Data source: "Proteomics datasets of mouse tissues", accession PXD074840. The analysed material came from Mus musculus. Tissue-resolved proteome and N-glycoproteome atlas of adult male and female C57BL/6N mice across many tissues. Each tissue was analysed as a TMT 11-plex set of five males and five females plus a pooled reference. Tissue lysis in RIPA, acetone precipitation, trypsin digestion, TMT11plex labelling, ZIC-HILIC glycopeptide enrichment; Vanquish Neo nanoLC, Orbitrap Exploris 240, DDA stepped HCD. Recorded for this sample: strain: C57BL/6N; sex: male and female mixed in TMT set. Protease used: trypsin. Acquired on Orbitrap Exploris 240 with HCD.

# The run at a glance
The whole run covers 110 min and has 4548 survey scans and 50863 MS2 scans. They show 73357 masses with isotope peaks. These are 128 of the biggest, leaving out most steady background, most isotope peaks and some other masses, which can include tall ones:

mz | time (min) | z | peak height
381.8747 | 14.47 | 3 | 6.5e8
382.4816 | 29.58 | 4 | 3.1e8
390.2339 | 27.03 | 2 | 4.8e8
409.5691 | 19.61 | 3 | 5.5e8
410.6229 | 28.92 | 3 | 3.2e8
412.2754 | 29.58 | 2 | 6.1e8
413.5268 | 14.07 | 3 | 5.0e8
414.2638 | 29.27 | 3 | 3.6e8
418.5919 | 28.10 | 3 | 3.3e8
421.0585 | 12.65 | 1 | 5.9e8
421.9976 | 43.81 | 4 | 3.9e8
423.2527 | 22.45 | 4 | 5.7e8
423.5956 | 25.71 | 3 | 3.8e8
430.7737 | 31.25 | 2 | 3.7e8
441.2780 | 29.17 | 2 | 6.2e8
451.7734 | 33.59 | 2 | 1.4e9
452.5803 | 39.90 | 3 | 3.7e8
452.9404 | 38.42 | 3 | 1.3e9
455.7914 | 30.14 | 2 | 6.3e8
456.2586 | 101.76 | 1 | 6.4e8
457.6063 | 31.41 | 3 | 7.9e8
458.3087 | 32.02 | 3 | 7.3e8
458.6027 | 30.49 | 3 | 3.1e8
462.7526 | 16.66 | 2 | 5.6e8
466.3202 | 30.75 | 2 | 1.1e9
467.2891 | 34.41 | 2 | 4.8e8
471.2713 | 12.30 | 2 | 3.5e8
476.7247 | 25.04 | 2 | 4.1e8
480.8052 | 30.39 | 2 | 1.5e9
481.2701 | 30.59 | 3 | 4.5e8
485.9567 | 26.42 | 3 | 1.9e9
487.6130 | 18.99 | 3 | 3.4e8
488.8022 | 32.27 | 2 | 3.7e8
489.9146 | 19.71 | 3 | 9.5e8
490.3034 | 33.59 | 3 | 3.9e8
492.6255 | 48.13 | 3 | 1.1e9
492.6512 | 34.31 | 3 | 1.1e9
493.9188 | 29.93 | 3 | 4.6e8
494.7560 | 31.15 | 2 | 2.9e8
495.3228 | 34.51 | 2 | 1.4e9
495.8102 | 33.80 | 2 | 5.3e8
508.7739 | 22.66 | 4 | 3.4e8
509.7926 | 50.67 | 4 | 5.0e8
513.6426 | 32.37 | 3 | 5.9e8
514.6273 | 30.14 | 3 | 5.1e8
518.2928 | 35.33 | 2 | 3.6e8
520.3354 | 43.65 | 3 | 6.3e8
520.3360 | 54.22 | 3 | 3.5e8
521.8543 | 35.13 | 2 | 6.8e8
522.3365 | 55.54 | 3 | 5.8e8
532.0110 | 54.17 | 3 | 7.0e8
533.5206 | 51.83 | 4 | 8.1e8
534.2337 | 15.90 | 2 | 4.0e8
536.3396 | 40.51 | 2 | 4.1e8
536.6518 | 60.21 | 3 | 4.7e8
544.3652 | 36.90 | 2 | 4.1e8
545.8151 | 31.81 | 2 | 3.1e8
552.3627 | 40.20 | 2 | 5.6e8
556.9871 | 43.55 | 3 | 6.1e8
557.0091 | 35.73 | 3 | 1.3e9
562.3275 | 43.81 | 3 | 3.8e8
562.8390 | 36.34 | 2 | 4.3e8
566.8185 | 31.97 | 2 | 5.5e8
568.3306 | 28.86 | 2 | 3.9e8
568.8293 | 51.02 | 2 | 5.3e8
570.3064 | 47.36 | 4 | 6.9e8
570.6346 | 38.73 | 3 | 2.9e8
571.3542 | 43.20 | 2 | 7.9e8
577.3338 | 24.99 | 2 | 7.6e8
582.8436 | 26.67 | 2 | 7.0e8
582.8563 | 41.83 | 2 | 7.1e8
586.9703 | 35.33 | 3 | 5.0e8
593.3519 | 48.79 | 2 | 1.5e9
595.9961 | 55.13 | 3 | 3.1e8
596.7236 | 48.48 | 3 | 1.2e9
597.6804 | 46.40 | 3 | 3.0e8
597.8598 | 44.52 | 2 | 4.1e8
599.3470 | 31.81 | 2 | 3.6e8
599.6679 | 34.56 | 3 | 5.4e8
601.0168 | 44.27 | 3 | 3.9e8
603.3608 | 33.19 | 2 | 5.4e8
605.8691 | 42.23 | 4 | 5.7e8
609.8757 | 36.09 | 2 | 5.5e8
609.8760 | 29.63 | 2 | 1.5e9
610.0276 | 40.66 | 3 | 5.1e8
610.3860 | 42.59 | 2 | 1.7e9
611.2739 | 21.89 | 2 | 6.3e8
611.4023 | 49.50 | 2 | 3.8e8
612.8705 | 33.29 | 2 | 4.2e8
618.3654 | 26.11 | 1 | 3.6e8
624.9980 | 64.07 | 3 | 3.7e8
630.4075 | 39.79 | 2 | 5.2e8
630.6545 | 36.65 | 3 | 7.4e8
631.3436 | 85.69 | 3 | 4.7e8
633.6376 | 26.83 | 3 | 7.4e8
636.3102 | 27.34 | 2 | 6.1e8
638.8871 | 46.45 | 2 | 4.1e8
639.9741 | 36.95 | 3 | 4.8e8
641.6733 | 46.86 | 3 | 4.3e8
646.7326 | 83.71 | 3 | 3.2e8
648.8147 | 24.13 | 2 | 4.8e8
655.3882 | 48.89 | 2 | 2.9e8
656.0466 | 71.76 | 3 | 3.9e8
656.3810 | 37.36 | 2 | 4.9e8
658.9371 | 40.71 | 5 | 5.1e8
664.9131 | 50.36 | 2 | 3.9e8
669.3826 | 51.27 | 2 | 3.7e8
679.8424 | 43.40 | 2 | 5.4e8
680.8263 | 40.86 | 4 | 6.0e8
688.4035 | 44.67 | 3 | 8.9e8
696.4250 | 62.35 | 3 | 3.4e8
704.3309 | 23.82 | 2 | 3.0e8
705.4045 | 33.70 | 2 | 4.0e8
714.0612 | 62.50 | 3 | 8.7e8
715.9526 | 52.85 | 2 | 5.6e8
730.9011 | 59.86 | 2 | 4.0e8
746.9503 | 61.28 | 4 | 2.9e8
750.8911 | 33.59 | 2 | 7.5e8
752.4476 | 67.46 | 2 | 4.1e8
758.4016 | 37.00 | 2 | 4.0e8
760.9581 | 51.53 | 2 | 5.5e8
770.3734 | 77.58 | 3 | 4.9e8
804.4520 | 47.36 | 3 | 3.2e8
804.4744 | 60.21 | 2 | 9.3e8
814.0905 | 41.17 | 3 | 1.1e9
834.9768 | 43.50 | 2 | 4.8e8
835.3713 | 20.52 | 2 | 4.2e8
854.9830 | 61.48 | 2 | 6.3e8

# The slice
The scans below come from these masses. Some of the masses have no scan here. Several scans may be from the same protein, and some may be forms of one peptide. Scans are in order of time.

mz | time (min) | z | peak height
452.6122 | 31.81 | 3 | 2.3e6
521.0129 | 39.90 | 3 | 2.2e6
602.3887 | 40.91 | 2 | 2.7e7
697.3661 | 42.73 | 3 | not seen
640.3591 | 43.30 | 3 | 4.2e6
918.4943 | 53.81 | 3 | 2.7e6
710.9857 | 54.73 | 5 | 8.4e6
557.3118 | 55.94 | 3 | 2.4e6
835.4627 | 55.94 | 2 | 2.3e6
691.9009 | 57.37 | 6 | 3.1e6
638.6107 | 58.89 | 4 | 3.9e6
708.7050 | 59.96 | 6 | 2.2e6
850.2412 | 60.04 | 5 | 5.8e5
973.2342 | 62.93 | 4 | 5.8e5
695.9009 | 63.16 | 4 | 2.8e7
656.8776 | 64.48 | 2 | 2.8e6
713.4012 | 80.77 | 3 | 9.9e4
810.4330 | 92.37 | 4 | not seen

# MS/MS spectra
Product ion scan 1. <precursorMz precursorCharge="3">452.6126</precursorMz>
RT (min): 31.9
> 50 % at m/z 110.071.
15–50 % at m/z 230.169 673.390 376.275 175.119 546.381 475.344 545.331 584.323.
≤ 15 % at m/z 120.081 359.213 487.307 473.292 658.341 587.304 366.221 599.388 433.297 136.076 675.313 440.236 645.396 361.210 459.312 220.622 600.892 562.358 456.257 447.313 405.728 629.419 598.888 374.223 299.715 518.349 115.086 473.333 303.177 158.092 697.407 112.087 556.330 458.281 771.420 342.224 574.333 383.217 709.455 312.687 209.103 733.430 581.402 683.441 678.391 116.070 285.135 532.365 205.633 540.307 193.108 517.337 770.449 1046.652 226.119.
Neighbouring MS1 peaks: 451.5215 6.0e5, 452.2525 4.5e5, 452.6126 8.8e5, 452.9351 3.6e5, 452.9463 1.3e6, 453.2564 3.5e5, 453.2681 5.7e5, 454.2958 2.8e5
Assignments: 376.275 y1 +K[+229.1629], 475.344 y2 +V, 546.381 y3 +A, 683.441 y4 +H, 342.224 y4++, 361.210 b1 +[+229.1629]-M, 545.331 b3 +LA, 673.390 b4 +Q, 405.728 b5++ +H, 517.337 a3, 645.396 a4, 209.103 internal HA, 110.071 Imm-H, 230.169 intact tag
Likeliest peptide: [+229.1629]-MLAQHAVK[+229.1629] - 99%
Protein: Dolichyl-diphosphooligosaccharide--protein glycosyltransferase subunit 2 (Rpn2, Q9DBG6)

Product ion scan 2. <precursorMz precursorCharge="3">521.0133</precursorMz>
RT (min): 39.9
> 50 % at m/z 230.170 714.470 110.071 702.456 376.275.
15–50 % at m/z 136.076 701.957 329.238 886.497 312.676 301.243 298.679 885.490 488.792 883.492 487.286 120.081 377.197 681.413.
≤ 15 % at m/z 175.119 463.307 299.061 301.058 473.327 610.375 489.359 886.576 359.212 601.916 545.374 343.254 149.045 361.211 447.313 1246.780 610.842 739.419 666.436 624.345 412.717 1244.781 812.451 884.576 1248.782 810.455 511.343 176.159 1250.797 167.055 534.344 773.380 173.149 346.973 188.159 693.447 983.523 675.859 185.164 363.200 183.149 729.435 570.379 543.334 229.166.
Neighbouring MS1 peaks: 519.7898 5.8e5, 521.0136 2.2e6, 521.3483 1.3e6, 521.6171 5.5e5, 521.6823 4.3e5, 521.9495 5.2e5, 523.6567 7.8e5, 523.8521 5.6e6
Assignments: 376.275 y1 +K[+229.1629], 545.374 y6++, 601.916 y7++ +I, 359.212 b1 +[+229.1629]-E, 543.334 b3 +IA, 729.435 b5 +SV, 230.170 intact tag
Likeliest peptide: [+229.1629]-EIASVVK[+229.1629]K[+229.1629] - 90%
Protein: Aspartate aminotransferase, mitochondrial (Got2, P05202)

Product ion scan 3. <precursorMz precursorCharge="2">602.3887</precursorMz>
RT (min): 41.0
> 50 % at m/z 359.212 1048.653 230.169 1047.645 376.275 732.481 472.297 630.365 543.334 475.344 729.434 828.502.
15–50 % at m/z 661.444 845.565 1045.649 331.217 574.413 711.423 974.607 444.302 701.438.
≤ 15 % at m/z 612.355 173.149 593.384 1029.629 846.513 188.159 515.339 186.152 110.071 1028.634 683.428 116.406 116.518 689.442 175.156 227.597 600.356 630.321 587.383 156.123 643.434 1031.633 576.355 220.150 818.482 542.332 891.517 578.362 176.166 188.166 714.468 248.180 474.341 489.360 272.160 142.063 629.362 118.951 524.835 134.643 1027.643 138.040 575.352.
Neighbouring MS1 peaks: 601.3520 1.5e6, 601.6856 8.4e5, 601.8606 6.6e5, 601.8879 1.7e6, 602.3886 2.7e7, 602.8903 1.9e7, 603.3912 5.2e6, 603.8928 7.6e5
Relative to scan 2, the neutral mass is about 357.26 Da lighter. Shared peaks include that scan's b1, b3, b5 and y1.
Assignments: 376.275 y1 +K[+229.1629], 475.344 y2 +V, 574.413 y3 +V, 661.444 y4 +S, 732.481 y5 +A, 845.565 y6 +I, 359.212 b1 +[+229.1629]-E, 472.297 b2 +I, 543.334 b3 +A, 630.365 b4 +S, 729.434 b5 +V, 828.502 b6 +V, 643.434 y4-H2O, 714.468 y5-H2O, 612.355 b4-H2O, 711.423 b5-H2O, 331.217 a1, 444.302 a2, 515.339 a3, 701.438 a5, 593.384 precursor-H2O++, 272.160 internal IAS, 230.169 intact tag
Likeliest peptide: [+229.1629]-EIASVVK[+229.1629] - 99%
Protein: Aspartate aminotransferase, mitochondrial (Got2, P05202)

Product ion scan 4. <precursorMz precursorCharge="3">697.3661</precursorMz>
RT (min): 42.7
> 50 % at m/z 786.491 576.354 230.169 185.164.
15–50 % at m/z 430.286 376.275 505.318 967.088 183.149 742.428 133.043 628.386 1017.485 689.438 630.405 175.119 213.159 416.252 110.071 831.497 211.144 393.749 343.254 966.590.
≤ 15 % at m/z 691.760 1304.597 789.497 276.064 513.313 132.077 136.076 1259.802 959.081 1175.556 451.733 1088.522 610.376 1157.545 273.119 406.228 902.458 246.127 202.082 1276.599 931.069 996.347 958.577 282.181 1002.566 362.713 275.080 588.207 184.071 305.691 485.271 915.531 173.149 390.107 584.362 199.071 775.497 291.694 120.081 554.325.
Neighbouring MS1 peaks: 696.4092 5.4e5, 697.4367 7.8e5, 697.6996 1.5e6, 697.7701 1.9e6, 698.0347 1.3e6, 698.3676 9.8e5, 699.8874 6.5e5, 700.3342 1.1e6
Assignments: 376.275 y1 +K[+229.1629], 505.318 y2 +E, 576.354 y3 +A, 689.438 y4 +L, 786.491 y5 +P, 393.749 y5++, 915.531 y6 +E, 1002.566 y7 +S, 343.254 b1 +[+229.1629]-L, 430.286 b2 +S, 628.386 b4 +PT, 742.428 b5 +N, 902.458 b6 +C[+57.0215], 1017.485 b7 +D, 1088.522 b8 +A, 1175.556 b9 +S, 1304.597 b10 +E, 610.376 b4-H2O, 1157.545 b9-H2O, 1276.599 a10, 183.149 internal PL-CO, 211.144 internal PL, 275.080 internal NC[+57.0215], 276.064 internal C[+57.0215]D, 282.181 internal PLA, 390.107 internal NC[+57.0215]D, 588.207 internal PTNC[+57.0215]D, 133.043 Imm-C(cam), 230.169 intact tag
Likeliest peptide: [+229.1629]-LSPTNC[+57.0215]DASEPLAEK[+229.1629] - 99%
Protein: Histidine-rich glycoprotein (Hrg, Q9ESB3)

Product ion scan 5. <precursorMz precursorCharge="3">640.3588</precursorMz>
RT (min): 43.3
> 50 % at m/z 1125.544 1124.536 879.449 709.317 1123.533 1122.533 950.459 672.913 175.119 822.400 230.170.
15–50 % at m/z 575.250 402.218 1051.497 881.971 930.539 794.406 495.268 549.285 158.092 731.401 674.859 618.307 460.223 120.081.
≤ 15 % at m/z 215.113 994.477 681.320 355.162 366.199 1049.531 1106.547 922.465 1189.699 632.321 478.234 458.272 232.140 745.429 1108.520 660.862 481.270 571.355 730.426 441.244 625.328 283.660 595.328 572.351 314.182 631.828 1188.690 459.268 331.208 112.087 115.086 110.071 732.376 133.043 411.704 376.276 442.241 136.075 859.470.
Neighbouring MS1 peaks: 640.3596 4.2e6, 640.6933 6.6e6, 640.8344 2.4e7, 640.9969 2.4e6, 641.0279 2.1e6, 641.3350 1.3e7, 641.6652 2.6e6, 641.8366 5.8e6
Assignments: 175.119 y1 +R, 458.272 y4 +PSV, 571.355 y5 +L, 930.539 y8 +PYV, 672.913 y10++ +GK[+229.1629], 730.426 y11++ +N[+0.9840], 460.223 b2 +[+229.1629]-DD, 575.250 b3 +N[+0.9840], 495.268 b5++ +GK[+229.1629], 625.328 b7++ +PY, 674.859 b8++ +V, 731.401 b9++ +L, 158.092 y1-NH3, 441.244 y4-NH3, 112.087 Imm-R-NH3, 136.075 Imm-Y, 230.170 intact tag
Likeliest peptide: [+229.1629]-DDN[+0.9840]GK[+229.1629]PYVLPSVR - 99%
Protein: Aspartate aminotransferase, mitochondrial (Got2, P05202)

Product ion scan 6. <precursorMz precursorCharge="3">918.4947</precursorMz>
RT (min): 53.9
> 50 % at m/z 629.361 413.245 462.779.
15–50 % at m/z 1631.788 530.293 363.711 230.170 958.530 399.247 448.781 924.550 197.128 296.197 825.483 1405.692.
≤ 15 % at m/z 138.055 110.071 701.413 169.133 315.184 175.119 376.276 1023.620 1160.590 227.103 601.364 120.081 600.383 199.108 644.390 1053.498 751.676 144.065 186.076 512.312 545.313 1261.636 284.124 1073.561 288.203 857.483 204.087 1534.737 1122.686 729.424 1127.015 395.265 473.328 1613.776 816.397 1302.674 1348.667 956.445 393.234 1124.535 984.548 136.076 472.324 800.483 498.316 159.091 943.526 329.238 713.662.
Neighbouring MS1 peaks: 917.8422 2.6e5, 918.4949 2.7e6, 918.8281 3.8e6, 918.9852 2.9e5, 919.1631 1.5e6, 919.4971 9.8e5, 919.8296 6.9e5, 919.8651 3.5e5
Assignments: 175.119 y1 +R, 288.203 y2 +L, 472.324 y4 +AI, 600.383 y5 +Q, 729.424 y6 +E, 857.483 y7 +Q, 958.530 y8 +T, 1073.561 y9 +D, 1160.590 y10 +S, 1261.636 y11 +T, 1348.667 y12 +S, 1405.692 y13 +G, 1534.737 y14 +E, 1631.788 y15 +P, 816.397 y15++, 393.234 b1 +[+229.1629]-Y, 530.293 b2 +H, 629.361 b3 +V, 315.184 b3++, 363.711 b4++ +P, 825.483 b5 +V, 413.245 b5++, 924.550 b6 +V, 462.779 b6++, 1023.620 b7 +V, 512.312 b7++, 1122.686 b8 +V, 1613.776 y15-H2O, 601.364 a3, 169.133 internal VP-CO, 197.128 internal VP, 199.108 internal PE-CO, 227.103 internal PE, 284.124 internal PEG, 296.197 internal VPV, 395.265 internal VPVV, 110.071 Imm-H, 136.076 Imm-Y, 230.170 intact tag
Likeliest peptide: [+229.1629]-YHVPVVVVPEGSTSDTQEQAILR - 99%
Protein: Dolichyl-diphosphooligosaccharide--protein glycosyltransferase subunit 2 (Rpn2, Q9DBG6)

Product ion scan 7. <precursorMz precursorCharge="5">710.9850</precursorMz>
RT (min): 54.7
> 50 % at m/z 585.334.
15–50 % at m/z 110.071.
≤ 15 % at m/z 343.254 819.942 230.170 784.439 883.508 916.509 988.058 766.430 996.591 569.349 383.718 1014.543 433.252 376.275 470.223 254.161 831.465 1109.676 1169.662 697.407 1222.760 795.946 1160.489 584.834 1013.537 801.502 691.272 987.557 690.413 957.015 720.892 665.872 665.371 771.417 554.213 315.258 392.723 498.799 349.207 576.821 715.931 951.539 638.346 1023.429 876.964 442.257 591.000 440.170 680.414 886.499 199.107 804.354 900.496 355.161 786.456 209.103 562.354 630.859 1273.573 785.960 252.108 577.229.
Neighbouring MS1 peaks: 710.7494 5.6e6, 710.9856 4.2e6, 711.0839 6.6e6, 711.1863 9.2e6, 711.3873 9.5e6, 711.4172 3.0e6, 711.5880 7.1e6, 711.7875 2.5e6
Assignments: 376.275 y1 +K[+229.1629], 562.354 y2 +W, 690.413 y3 +Q, 916.509 y5 +PE, 1169.662 y7 +PR, 585.334 y7++, 720.892 y10++ +GVD, 771.417 y11++ +T, 819.942 y12++ +P, 876.964 y13++ +N, 343.254 b1 +[+229.1629]-I, 569.349 b3 +PE, 697.407 b4 +Q, 784.439 b5 +S, 883.508 b6 +V, 996.591 b7 +L, 1109.676 b8 +L, 1222.760 b9 +L, 680.414 b10++ +H, 715.931 b11++ +A, 795.946 b12++ +C[+57.0215], 831.465 b13++ +A, 957.015 b15++ +HN, 638.346 b15+++, 576.821 y7-NH3++, 766.430 b5-H2O, 315.258 a1, 199.107 internal PT, 209.103 internal HA, 252.108 internal HN, 254.161 internal PR, 355.161 internal PEQ, 440.170 internal HAC[+57.0215]A, 470.223 internal PTGVD, 110.071 Imm-H, 230.170 intact tag
Likeliest peptide: [+229.1629]-IPEQSVLLLHAC[+57.0215]AHNPTGVDPRPEQWK[+229.1629] - 99%
Protein: Aspartate aminotransferase, mitochondrial (Got2, P05202)

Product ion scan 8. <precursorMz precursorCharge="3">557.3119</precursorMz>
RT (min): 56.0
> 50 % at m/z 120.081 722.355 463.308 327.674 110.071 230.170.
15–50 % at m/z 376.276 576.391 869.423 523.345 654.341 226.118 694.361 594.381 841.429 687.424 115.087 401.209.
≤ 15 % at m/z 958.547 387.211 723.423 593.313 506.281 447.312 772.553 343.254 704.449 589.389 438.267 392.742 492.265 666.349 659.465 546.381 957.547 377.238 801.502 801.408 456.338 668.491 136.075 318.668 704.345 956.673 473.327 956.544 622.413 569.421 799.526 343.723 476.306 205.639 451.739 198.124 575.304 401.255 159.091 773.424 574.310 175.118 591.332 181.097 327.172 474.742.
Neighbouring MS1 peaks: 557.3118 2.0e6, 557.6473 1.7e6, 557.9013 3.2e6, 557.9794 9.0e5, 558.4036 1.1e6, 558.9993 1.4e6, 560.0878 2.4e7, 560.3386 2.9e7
Assignments: 376.276 y1 +K[+229.1629], 463.308 y2 +S, 576.391 y3 +I, 704.449 y4 +Q, 801.502 y5 +P, 401.255 y5++, 377.238 b1 +[+229.1629]-F, 506.281 b2 +E, 593.313 b3 +S, 722.355 b4 +E, 869.423 b5 +F, 687.424 y4-NH3, 343.723 y4-H2O++, 392.742 y5-NH3++, 574.310 y8-NH3++, 575.304 b3-H2O, 704.345 b4-H2O, 694.361 a4, 841.429 a5, 198.124 internal PQ-CO, 226.118 internal PQ, 120.081 Imm-F, 230.170 intact tag
Likeliest peptide: [+229.1629]-FESEFPQISK[+229.1629] - 99%
Protein: Histidine-rich glycoprotein (Hrg, Q9ESB3)

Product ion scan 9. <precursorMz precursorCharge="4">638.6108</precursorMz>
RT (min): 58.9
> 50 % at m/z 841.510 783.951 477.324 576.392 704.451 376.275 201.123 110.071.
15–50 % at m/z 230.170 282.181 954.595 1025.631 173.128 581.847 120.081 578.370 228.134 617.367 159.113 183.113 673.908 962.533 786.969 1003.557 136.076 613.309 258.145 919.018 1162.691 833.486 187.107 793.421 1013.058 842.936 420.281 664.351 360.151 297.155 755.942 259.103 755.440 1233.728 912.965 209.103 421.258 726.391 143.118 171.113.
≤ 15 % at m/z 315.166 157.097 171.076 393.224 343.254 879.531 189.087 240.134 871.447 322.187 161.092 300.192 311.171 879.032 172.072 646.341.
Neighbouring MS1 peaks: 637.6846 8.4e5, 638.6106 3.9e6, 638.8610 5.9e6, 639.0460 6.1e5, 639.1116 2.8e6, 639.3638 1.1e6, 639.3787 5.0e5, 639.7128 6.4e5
Assignments: 376.275 y1 +K[+229.1629], 477.324 y2 +T, 576.392 y3 +V, 704.451 y4 +Q, 841.510 y5 +H, 421.258 y5++, 954.595 y6 +I, 1025.631 y7 +A, 1162.691 y8 +H, 581.847 y8++, 1233.728 y9 +A, 617.367 y9++, 673.908 y10++ +L, 755.440 y11++ +Y, 783.951 y12++ +G, 833.486 y13++ +V, 919.018 y15++ +GN, 962.533 y16++ +S, 1013.058 y17++ +T, 201.123 b2 +IS, 300.192 b3 +V, 183.113 b2-H2O, 282.181 b3-H2O, 173.128 a2, 143.118 internal VA-CO, 157.097 internal GV, 159.113 internal SV-CO, 161.092 internal TS-CO, 171.076 internal TS-H2O, 171.113 internal VA, 172.072 internal GN, 187.107 internal SV, 189.087 internal TS, 209.103 internal AH, 228.134 internal QV, 240.134 internal SVA-H2O, 258.145 internal SVA, 259.103 internal SGN, 315.166 internal SVAG, 322.187 internal LAH, 360.151 internal TSGN, 393.224 internal LAHA, 110.071 Imm-H, 136.076 Imm-Y, 230.170 intact tag, 755.942 y11++ isotope
Likeliest peptide: ISVAGVTSGNVGYLAHAIHQVTK[+229.1629] - 99%
Protein: Aspartate aminotransferase, mitochondrial (Got2, P05202)

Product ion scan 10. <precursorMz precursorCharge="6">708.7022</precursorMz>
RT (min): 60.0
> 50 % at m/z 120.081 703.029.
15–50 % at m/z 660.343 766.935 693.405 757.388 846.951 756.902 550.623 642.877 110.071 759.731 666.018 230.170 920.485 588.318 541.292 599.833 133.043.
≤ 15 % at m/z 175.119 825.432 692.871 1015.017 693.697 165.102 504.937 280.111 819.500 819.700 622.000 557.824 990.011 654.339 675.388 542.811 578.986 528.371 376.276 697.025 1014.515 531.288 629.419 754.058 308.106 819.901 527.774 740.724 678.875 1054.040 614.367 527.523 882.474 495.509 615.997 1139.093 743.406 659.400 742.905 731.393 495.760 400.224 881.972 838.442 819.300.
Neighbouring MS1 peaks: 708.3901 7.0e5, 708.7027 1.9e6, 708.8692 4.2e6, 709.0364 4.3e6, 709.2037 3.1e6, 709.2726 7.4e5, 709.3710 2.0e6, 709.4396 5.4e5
Assignments: 175.119 y1 +R, 531.288 y4 +QVE, 757.388 y6 +PE, 557.824 y7++ +K[+229.1629], 614.367 y8++ +L, 642.877 y9++ +G, 693.405 y10++ +T, 766.935 y11++ +F, 846.951 y12++ +C[+57.0215], 920.485 y13++ +F, 1014.515 y15++ +GM, 542.811 b6++, 599.833 b7++ +N, 400.224 b7+++, 692.871 b8++ +W, 756.902 b9++ +Q, 504.937 b9+++, 825.432 b10++ +H, 550.623 b10+++, 881.972 b11++ +I, 588.318 b11+++, 622.000 b12+++ +T, 990.011 b13++ +D, 1054.040 b14++ +Q, 703.029 b14+++, 740.724 b15+++ +I, 1139.093 b16++ +G, 759.731 b16+++, 838.442 y12-NH3++, 280.111 internal FC[+57.0215]-CO, 308.106 internal FC[+57.0215], 528.371 internal GLK[+229.1629], 629.419 internal TGLK[+229.1629], 110.071 Imm-H, 120.081 Imm-F, 133.043 Imm-C(cam), 230.170 intact tag, 882.474 b11++ isotope, 1015.017 y15++ isotope
Likeliest peptide: [+229.1629]-K[+229.1629]EGSSHNWQHITDQIGMFC[+57.0215]FTGLK[+229.1629]PEQVER - 98%
Protein: Aspartate aminotransferase, mitochondrial (Got2, P05202)

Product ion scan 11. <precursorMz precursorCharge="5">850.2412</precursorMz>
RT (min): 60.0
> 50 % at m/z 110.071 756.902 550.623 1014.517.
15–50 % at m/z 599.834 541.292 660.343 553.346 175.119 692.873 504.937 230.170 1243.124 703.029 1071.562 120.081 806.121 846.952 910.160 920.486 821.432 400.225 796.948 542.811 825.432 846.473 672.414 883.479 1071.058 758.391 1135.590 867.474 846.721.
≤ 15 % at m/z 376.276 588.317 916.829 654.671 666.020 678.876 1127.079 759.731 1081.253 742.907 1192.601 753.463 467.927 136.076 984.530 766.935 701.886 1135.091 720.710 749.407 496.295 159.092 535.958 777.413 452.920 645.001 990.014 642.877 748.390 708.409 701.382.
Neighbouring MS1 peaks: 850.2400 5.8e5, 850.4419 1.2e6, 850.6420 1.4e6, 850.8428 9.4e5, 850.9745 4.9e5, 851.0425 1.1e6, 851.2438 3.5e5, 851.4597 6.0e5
The same neutral mass as scan 10, in a different charge state and at about the same time. Recurring here: that scan's b14+++, b16+++, y1, y9++, y11++, y12++, y13++ and y15++.
Assignments: 175.119 y1 +R, 642.877 y9++, 766.935 y11++ +FT, 846.952 y12++ +C[+57.0215], 920.486 y13++ +F, 1014.517 y15++ +GM, 1071.058 y16++ +I, 1135.091 y17++ +Q, 1192.601 y18++ +D, 1243.124 y19++ +T, 542.811 b6++, 599.834 b7++ +N, 400.225 b7+++, 692.873 b8++ +W, 756.902 b9++ +Q, 504.937 b9+++, 825.432 b10++ +H, 550.623 b10+++, 588.317 b11+++ +I, 990.014 b13++ +TD, 703.029 b14+++ +Q, 759.731 b16+++ +IG, 748.390 b9-NH3++, 110.071 Imm-H, 120.081 Imm-F, 159.092 Imm-W, 230.170 intact tag, 1071.562 y16++ isotope, 1135.590 y17++ isotope
Likeliest peptide: [+229.1629]-K[+229.1629]EGSSHNWQHITDQIGMFC[+57.0215]FTGLK[+229.1629]PEQVER - 99%
Protein: Aspartate aminotransferase, mitochondrial (Got2, P05202)

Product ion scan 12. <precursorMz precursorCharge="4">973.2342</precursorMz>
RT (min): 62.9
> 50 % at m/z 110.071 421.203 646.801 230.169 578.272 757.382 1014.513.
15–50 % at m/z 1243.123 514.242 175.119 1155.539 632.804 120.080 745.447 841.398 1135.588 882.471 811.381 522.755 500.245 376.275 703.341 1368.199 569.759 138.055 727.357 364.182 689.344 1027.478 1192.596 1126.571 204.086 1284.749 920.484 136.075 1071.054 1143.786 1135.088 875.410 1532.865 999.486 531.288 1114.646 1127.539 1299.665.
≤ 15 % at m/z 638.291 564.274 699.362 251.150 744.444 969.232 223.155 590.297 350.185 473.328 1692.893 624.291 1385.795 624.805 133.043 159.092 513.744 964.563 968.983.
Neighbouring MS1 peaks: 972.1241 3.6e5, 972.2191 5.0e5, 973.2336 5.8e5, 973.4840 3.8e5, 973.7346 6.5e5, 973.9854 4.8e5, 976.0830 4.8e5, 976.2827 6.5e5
Compared with scan 10, the neutral mass is about 357.26 Da lighter. The peaks in common include scan 10's y1, y4, y6, y13++ and y15++. Shifted by that mass, divided by the ion's charge: scan 10's b6++ to 364.182 (b5++ here), b7++ to 421.203 (b6++ here), b8++ to 514.242 (b7++ here), b9++ to 578.272 (b8++ here), b10++ to 646.801 (b9++ here).
Assignments: 175.119 y1 +R, 531.288 y4 +QVE, 757.382 y6 +PE, 1114.646 y7 +K[+229.1629], 1284.749 y9 +GL, 1385.795 y10 +T, 1532.865 y11 +F, 1692.893 y12 +C[+57.0215], 920.484 y13++ +F, 1014.513 y15++ +GM, 1071.054 y16++ +I, 1135.088 y17++ +Q, 1192.596 y18++ +D, 1243.123 y19++ +T, 1299.665 y20++ +I, 1368.199 y21++ +H, 590.297 b4, 727.357 b5 +H, 364.182 b5++, 841.398 b6 +N, 421.203 b6++, 1027.478 b7 +W, 514.242 b7++, 1155.539 b8 +Q, 578.272 b8++, 646.801 b9++ +H, 703.341 b10++ +I, 811.381 b12++ +TD, 875.410 b13++ +Q, 1126.571 y17-NH3++, 569.759 b8-NH3++, 638.291 b9-NH3++, 699.362 a5, 999.486 a7, 1127.539 a8, 968.983 precursor-NH3++++, 223.155 internal HI-CO, 251.150 internal HI, 110.071 Imm-H, 120.080 Imm-F, 133.043 Imm-C(cam), 159.092 Imm-W, 230.169 intact tag, 969.232 precursor-NH3++++ isotope, 1135.588 y17++ isotope
Likeliest peptide: [+229.1629]-EGSSHNWQHITDQIGMFC[+57.0215]FTGLK[+229.1629]PEQVER - 99%
Protein: Aspartate aminotransferase, mitochondrial (Got2, P05202)

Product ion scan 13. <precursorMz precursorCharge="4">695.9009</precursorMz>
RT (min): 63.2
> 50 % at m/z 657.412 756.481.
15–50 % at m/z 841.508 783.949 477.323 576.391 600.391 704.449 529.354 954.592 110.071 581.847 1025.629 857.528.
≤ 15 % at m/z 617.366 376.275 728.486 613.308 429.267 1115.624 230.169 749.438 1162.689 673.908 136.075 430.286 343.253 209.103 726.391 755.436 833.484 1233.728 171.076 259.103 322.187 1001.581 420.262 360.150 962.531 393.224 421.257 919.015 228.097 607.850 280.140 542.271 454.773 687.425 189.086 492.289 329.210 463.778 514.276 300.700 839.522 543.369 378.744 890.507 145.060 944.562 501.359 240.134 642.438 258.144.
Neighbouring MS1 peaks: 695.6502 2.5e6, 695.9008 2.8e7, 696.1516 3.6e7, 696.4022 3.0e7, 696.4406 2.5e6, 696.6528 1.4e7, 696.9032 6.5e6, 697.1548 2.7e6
Compared with scan 9, the neutral mass is about 229.16 Da heavier. Shared peaks include scan 9's y9, y9++, y10++, y11++, y12++, y13++, y15++ and y16++. Moved by the same mass: that scan's b2 to 430.286, b3 to 529.354.
Assignments: 376.275 y1 +K[+229.1629], 477.323 y2 +T, 576.391 y3 +V, 704.449 y4 +Q, 841.508 y5 +H, 421.257 y5++, 954.592 y6 +I, 1025.629 y7 +A, 1162.689 y8 +H, 581.847 y8++, 1233.728 y9 +A, 617.366 y9++, 673.908 y10++ +L, 755.436 y11++ +Y, 783.949 y12++ +G, 833.484 y13++ +V, 890.507 y14++ +N, 919.015 y15++ +G, 962.531 y16++ +S, 343.253 b1 +[+229.1629]-I, 430.286 b2 +S, 529.354 b3 +V, 600.391 b4 +A, 657.412 b5 +G, 756.481 b6 +V, 857.528 b7 +T, 944.562 b8 +S, 1001.581 b9 +G, 1115.624 b10 +N, 687.425 y4-NH3, 839.522 b7-H2O, 501.359 a3, 728.486 a6, 145.060 internal SG, 171.076 internal TS-H2O, 189.086 internal TS, 209.103 internal AH, 240.134 internal SVA-H2O, 258.144 internal SVA, 259.103 internal SGN, 280.140 internal AHA, 322.187 internal LAH, 360.150 internal TSGN, 393.224 internal LAHA, 110.071 Imm-H, 136.075 Imm-Y, 230.169 intact tag
Likeliest peptide: [+229.1629]-ISVAGVTSGNVGYLAHAIHQVTK[+229.1629] - 99%
Protein: Aspartate aminotransferase, mitochondrial (Got2, P05202)

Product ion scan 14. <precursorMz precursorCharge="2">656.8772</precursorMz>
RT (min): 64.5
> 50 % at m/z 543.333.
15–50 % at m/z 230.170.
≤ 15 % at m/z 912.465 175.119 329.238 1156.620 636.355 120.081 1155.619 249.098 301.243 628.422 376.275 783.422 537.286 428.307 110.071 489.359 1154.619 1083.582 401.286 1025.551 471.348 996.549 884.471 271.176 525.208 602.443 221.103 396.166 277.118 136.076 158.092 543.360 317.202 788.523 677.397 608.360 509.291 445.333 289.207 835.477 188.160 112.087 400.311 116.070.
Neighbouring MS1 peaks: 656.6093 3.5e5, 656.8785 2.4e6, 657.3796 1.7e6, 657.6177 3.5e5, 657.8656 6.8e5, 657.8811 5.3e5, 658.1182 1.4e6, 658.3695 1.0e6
Assignments: 175.119 y1 +R, 401.286 y3 +LL, 677.397 y5 +FE, 996.549 y8 +GYV, 317.202 b1 +[+229.1629]-S, 537.286 b3 +GY, 636.355 b4 +V, 783.422 b5 +F, 912.465 b6 +E, 1025.551 b7 +L, 158.092 y1-NH3, 271.176 y2-NH3, 289.207 a1, 509.291 a3, 608.360 a4, 884.471 a6, 112.087 Imm-R-NH3, 120.081 Imm-F, 136.076 Imm-Y, 230.170 intact tag
Likeliest peptide: [+229.1629]-SGYVFELLR - 99%
Protein: Histidine-rich glycoprotein (Hrg, Q9ESB3)

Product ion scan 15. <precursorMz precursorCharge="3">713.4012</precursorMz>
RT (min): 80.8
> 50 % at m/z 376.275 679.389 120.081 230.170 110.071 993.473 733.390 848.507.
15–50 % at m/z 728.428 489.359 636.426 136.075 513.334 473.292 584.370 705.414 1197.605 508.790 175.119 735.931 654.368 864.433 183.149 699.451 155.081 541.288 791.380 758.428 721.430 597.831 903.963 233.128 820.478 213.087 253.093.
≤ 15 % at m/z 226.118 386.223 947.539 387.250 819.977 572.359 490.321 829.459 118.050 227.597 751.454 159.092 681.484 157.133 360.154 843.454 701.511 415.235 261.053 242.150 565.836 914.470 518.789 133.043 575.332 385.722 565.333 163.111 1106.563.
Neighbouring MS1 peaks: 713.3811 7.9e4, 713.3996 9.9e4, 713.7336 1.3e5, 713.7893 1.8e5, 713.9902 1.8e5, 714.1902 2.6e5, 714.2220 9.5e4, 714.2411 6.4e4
Assignments: 376.275 y1 +K[+229.1629], 489.359 y2 +L, 636.426 y3 +F, 751.454 y4 +D, 848.507 y5 +P, 733.390 b5, 864.433 b6 +M, 993.473 b7 +E, 1106.563 b8 +L, 360.154 internal PDF, 120.081 Imm-F, 230.170 intact tag
Likeliest peptide: [+229.1629]-TSISDMELALPDFLK[+229.1629] - 99%
Protein: Cartilage-associated protein (Crtap, Q9CYD3)

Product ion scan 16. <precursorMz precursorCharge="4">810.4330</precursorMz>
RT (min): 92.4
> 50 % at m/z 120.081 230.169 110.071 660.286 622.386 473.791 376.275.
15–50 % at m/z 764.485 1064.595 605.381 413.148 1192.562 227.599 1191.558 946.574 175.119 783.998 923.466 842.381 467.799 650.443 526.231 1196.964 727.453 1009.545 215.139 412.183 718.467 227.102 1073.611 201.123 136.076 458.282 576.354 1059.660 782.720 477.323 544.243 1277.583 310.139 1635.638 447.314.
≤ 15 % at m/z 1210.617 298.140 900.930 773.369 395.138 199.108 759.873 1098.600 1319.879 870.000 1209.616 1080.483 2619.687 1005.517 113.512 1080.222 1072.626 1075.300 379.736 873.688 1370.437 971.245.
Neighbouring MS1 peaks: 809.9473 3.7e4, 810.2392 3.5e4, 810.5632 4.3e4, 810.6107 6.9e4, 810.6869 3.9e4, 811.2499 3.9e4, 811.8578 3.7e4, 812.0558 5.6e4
Assignments: 175.119 y1 +R, 660.286 y5, 773.369 y6 +L, 1191.558 y10, 650.443 b4, 764.485 b5 +N, 298.140 internal PEA, 412.183 internal PEAN, 120.081 Imm-F, 230.169 intact tag, 1192.562 y10 isotope
Likeliest peptide: [+229.1629]-LPPLNIGEVLTLPEANFPSFSLPNC[+57.0215]NR - 60%
Protein: Histidine-rich glycoprotein (Hrg, Q9ESB3), if the peptide is right

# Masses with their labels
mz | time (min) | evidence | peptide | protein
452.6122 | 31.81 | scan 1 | [+229.1629]-MLAQHAVK[+229.1629] | Rpn2
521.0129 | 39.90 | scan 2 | [+229.1629]-EIASVVK[+229.1629]K[+229.1629] | Got2
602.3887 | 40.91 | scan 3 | [+229.1629]-EIASVVK[+229.1629] | Got2
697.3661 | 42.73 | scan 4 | [+229.1629]-LSPTNC[+57.0215]DASEPLAEK[+229.1629] | Hrg
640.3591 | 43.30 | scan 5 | [+229.1629]-DDN[+0.9840]GK[+229.1629]PYVLPSVR | Got2
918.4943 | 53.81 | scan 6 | [+229.1629]-YHVPVVVVPEGSTSDTQEQAILR | Rpn2
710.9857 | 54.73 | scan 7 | [+229.1629]-IPEQSVLLLHAC[+57.0215]AHNPTGVDPRPEQWK[+229.1629] | Got2
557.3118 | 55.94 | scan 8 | [+229.1629]-FESEFPQISK[+229.1629] | Hrg
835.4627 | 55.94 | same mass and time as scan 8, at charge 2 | [+229.1629]-FESEFPQISK[+229.1629] | Hrg
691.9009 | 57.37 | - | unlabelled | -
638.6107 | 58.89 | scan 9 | ISVAGVTSGNVGYLAHAIHQVTK[+229.1629] | Got2
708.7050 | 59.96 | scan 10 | [+229.1629]-K[+229.1629]EGSSHNWQHITDQIGMFC[+57.0215]FTGLK[+229.1629]PEQVER | Got2
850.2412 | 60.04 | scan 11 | [+229.1629]-K[+229.1629]EGSSHNWQHITDQIGMFC[+57.0215]FTGLK[+229.1629]PEQVER | Got2
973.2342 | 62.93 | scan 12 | [+229.1629]-EGSSHNWQHITDQIGMFC[+57.0215]FTGLK[+229.1629]PEQVER | Got2
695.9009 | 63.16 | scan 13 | [+229.1629]-ISVAGVTSGNVGYLAHAIHQVTK[+229.1629] | Got2
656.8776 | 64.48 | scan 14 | [+229.1629]-SGYVFELLR | Hrg
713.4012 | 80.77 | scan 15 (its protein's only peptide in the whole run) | [+229.1629]-TSISDMELALPDFLK[+229.1629] | Crtap (rests on one peptide)
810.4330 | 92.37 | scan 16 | [+229.1629]-LPPLNIGEVLTLPEANFPSFSLPNC[+57.0215]NR (uncertain) | Hrg, if the peptide is right

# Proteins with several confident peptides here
- Scans 1 and 6: 2 peptides of Dolichyl-diphosphooligosaccharide--protein glycosyltransferase subunit 2 (Rpn2, Q9DBG6). These scans cover residues 267-289 and 620-627 of its 631 residues.
- Scans 2, 3, 5, 7, 9, 10, 11, 12 and 13: 7 peptides of Aspartate aminotransferase, mitochondrial (Got2, P05202). These scans cover residues 69-81, 201-235, 364-393 and 408-430 of its 430 residues.
- Scans 4, 8 and 14: 3 peptides of Histidine-rich glycoprotein (Hrg, Q9ESB3). These scans cover residues 19-33, 44-52 and 508-517 of its 525 residues. Scan 16 may belong here too.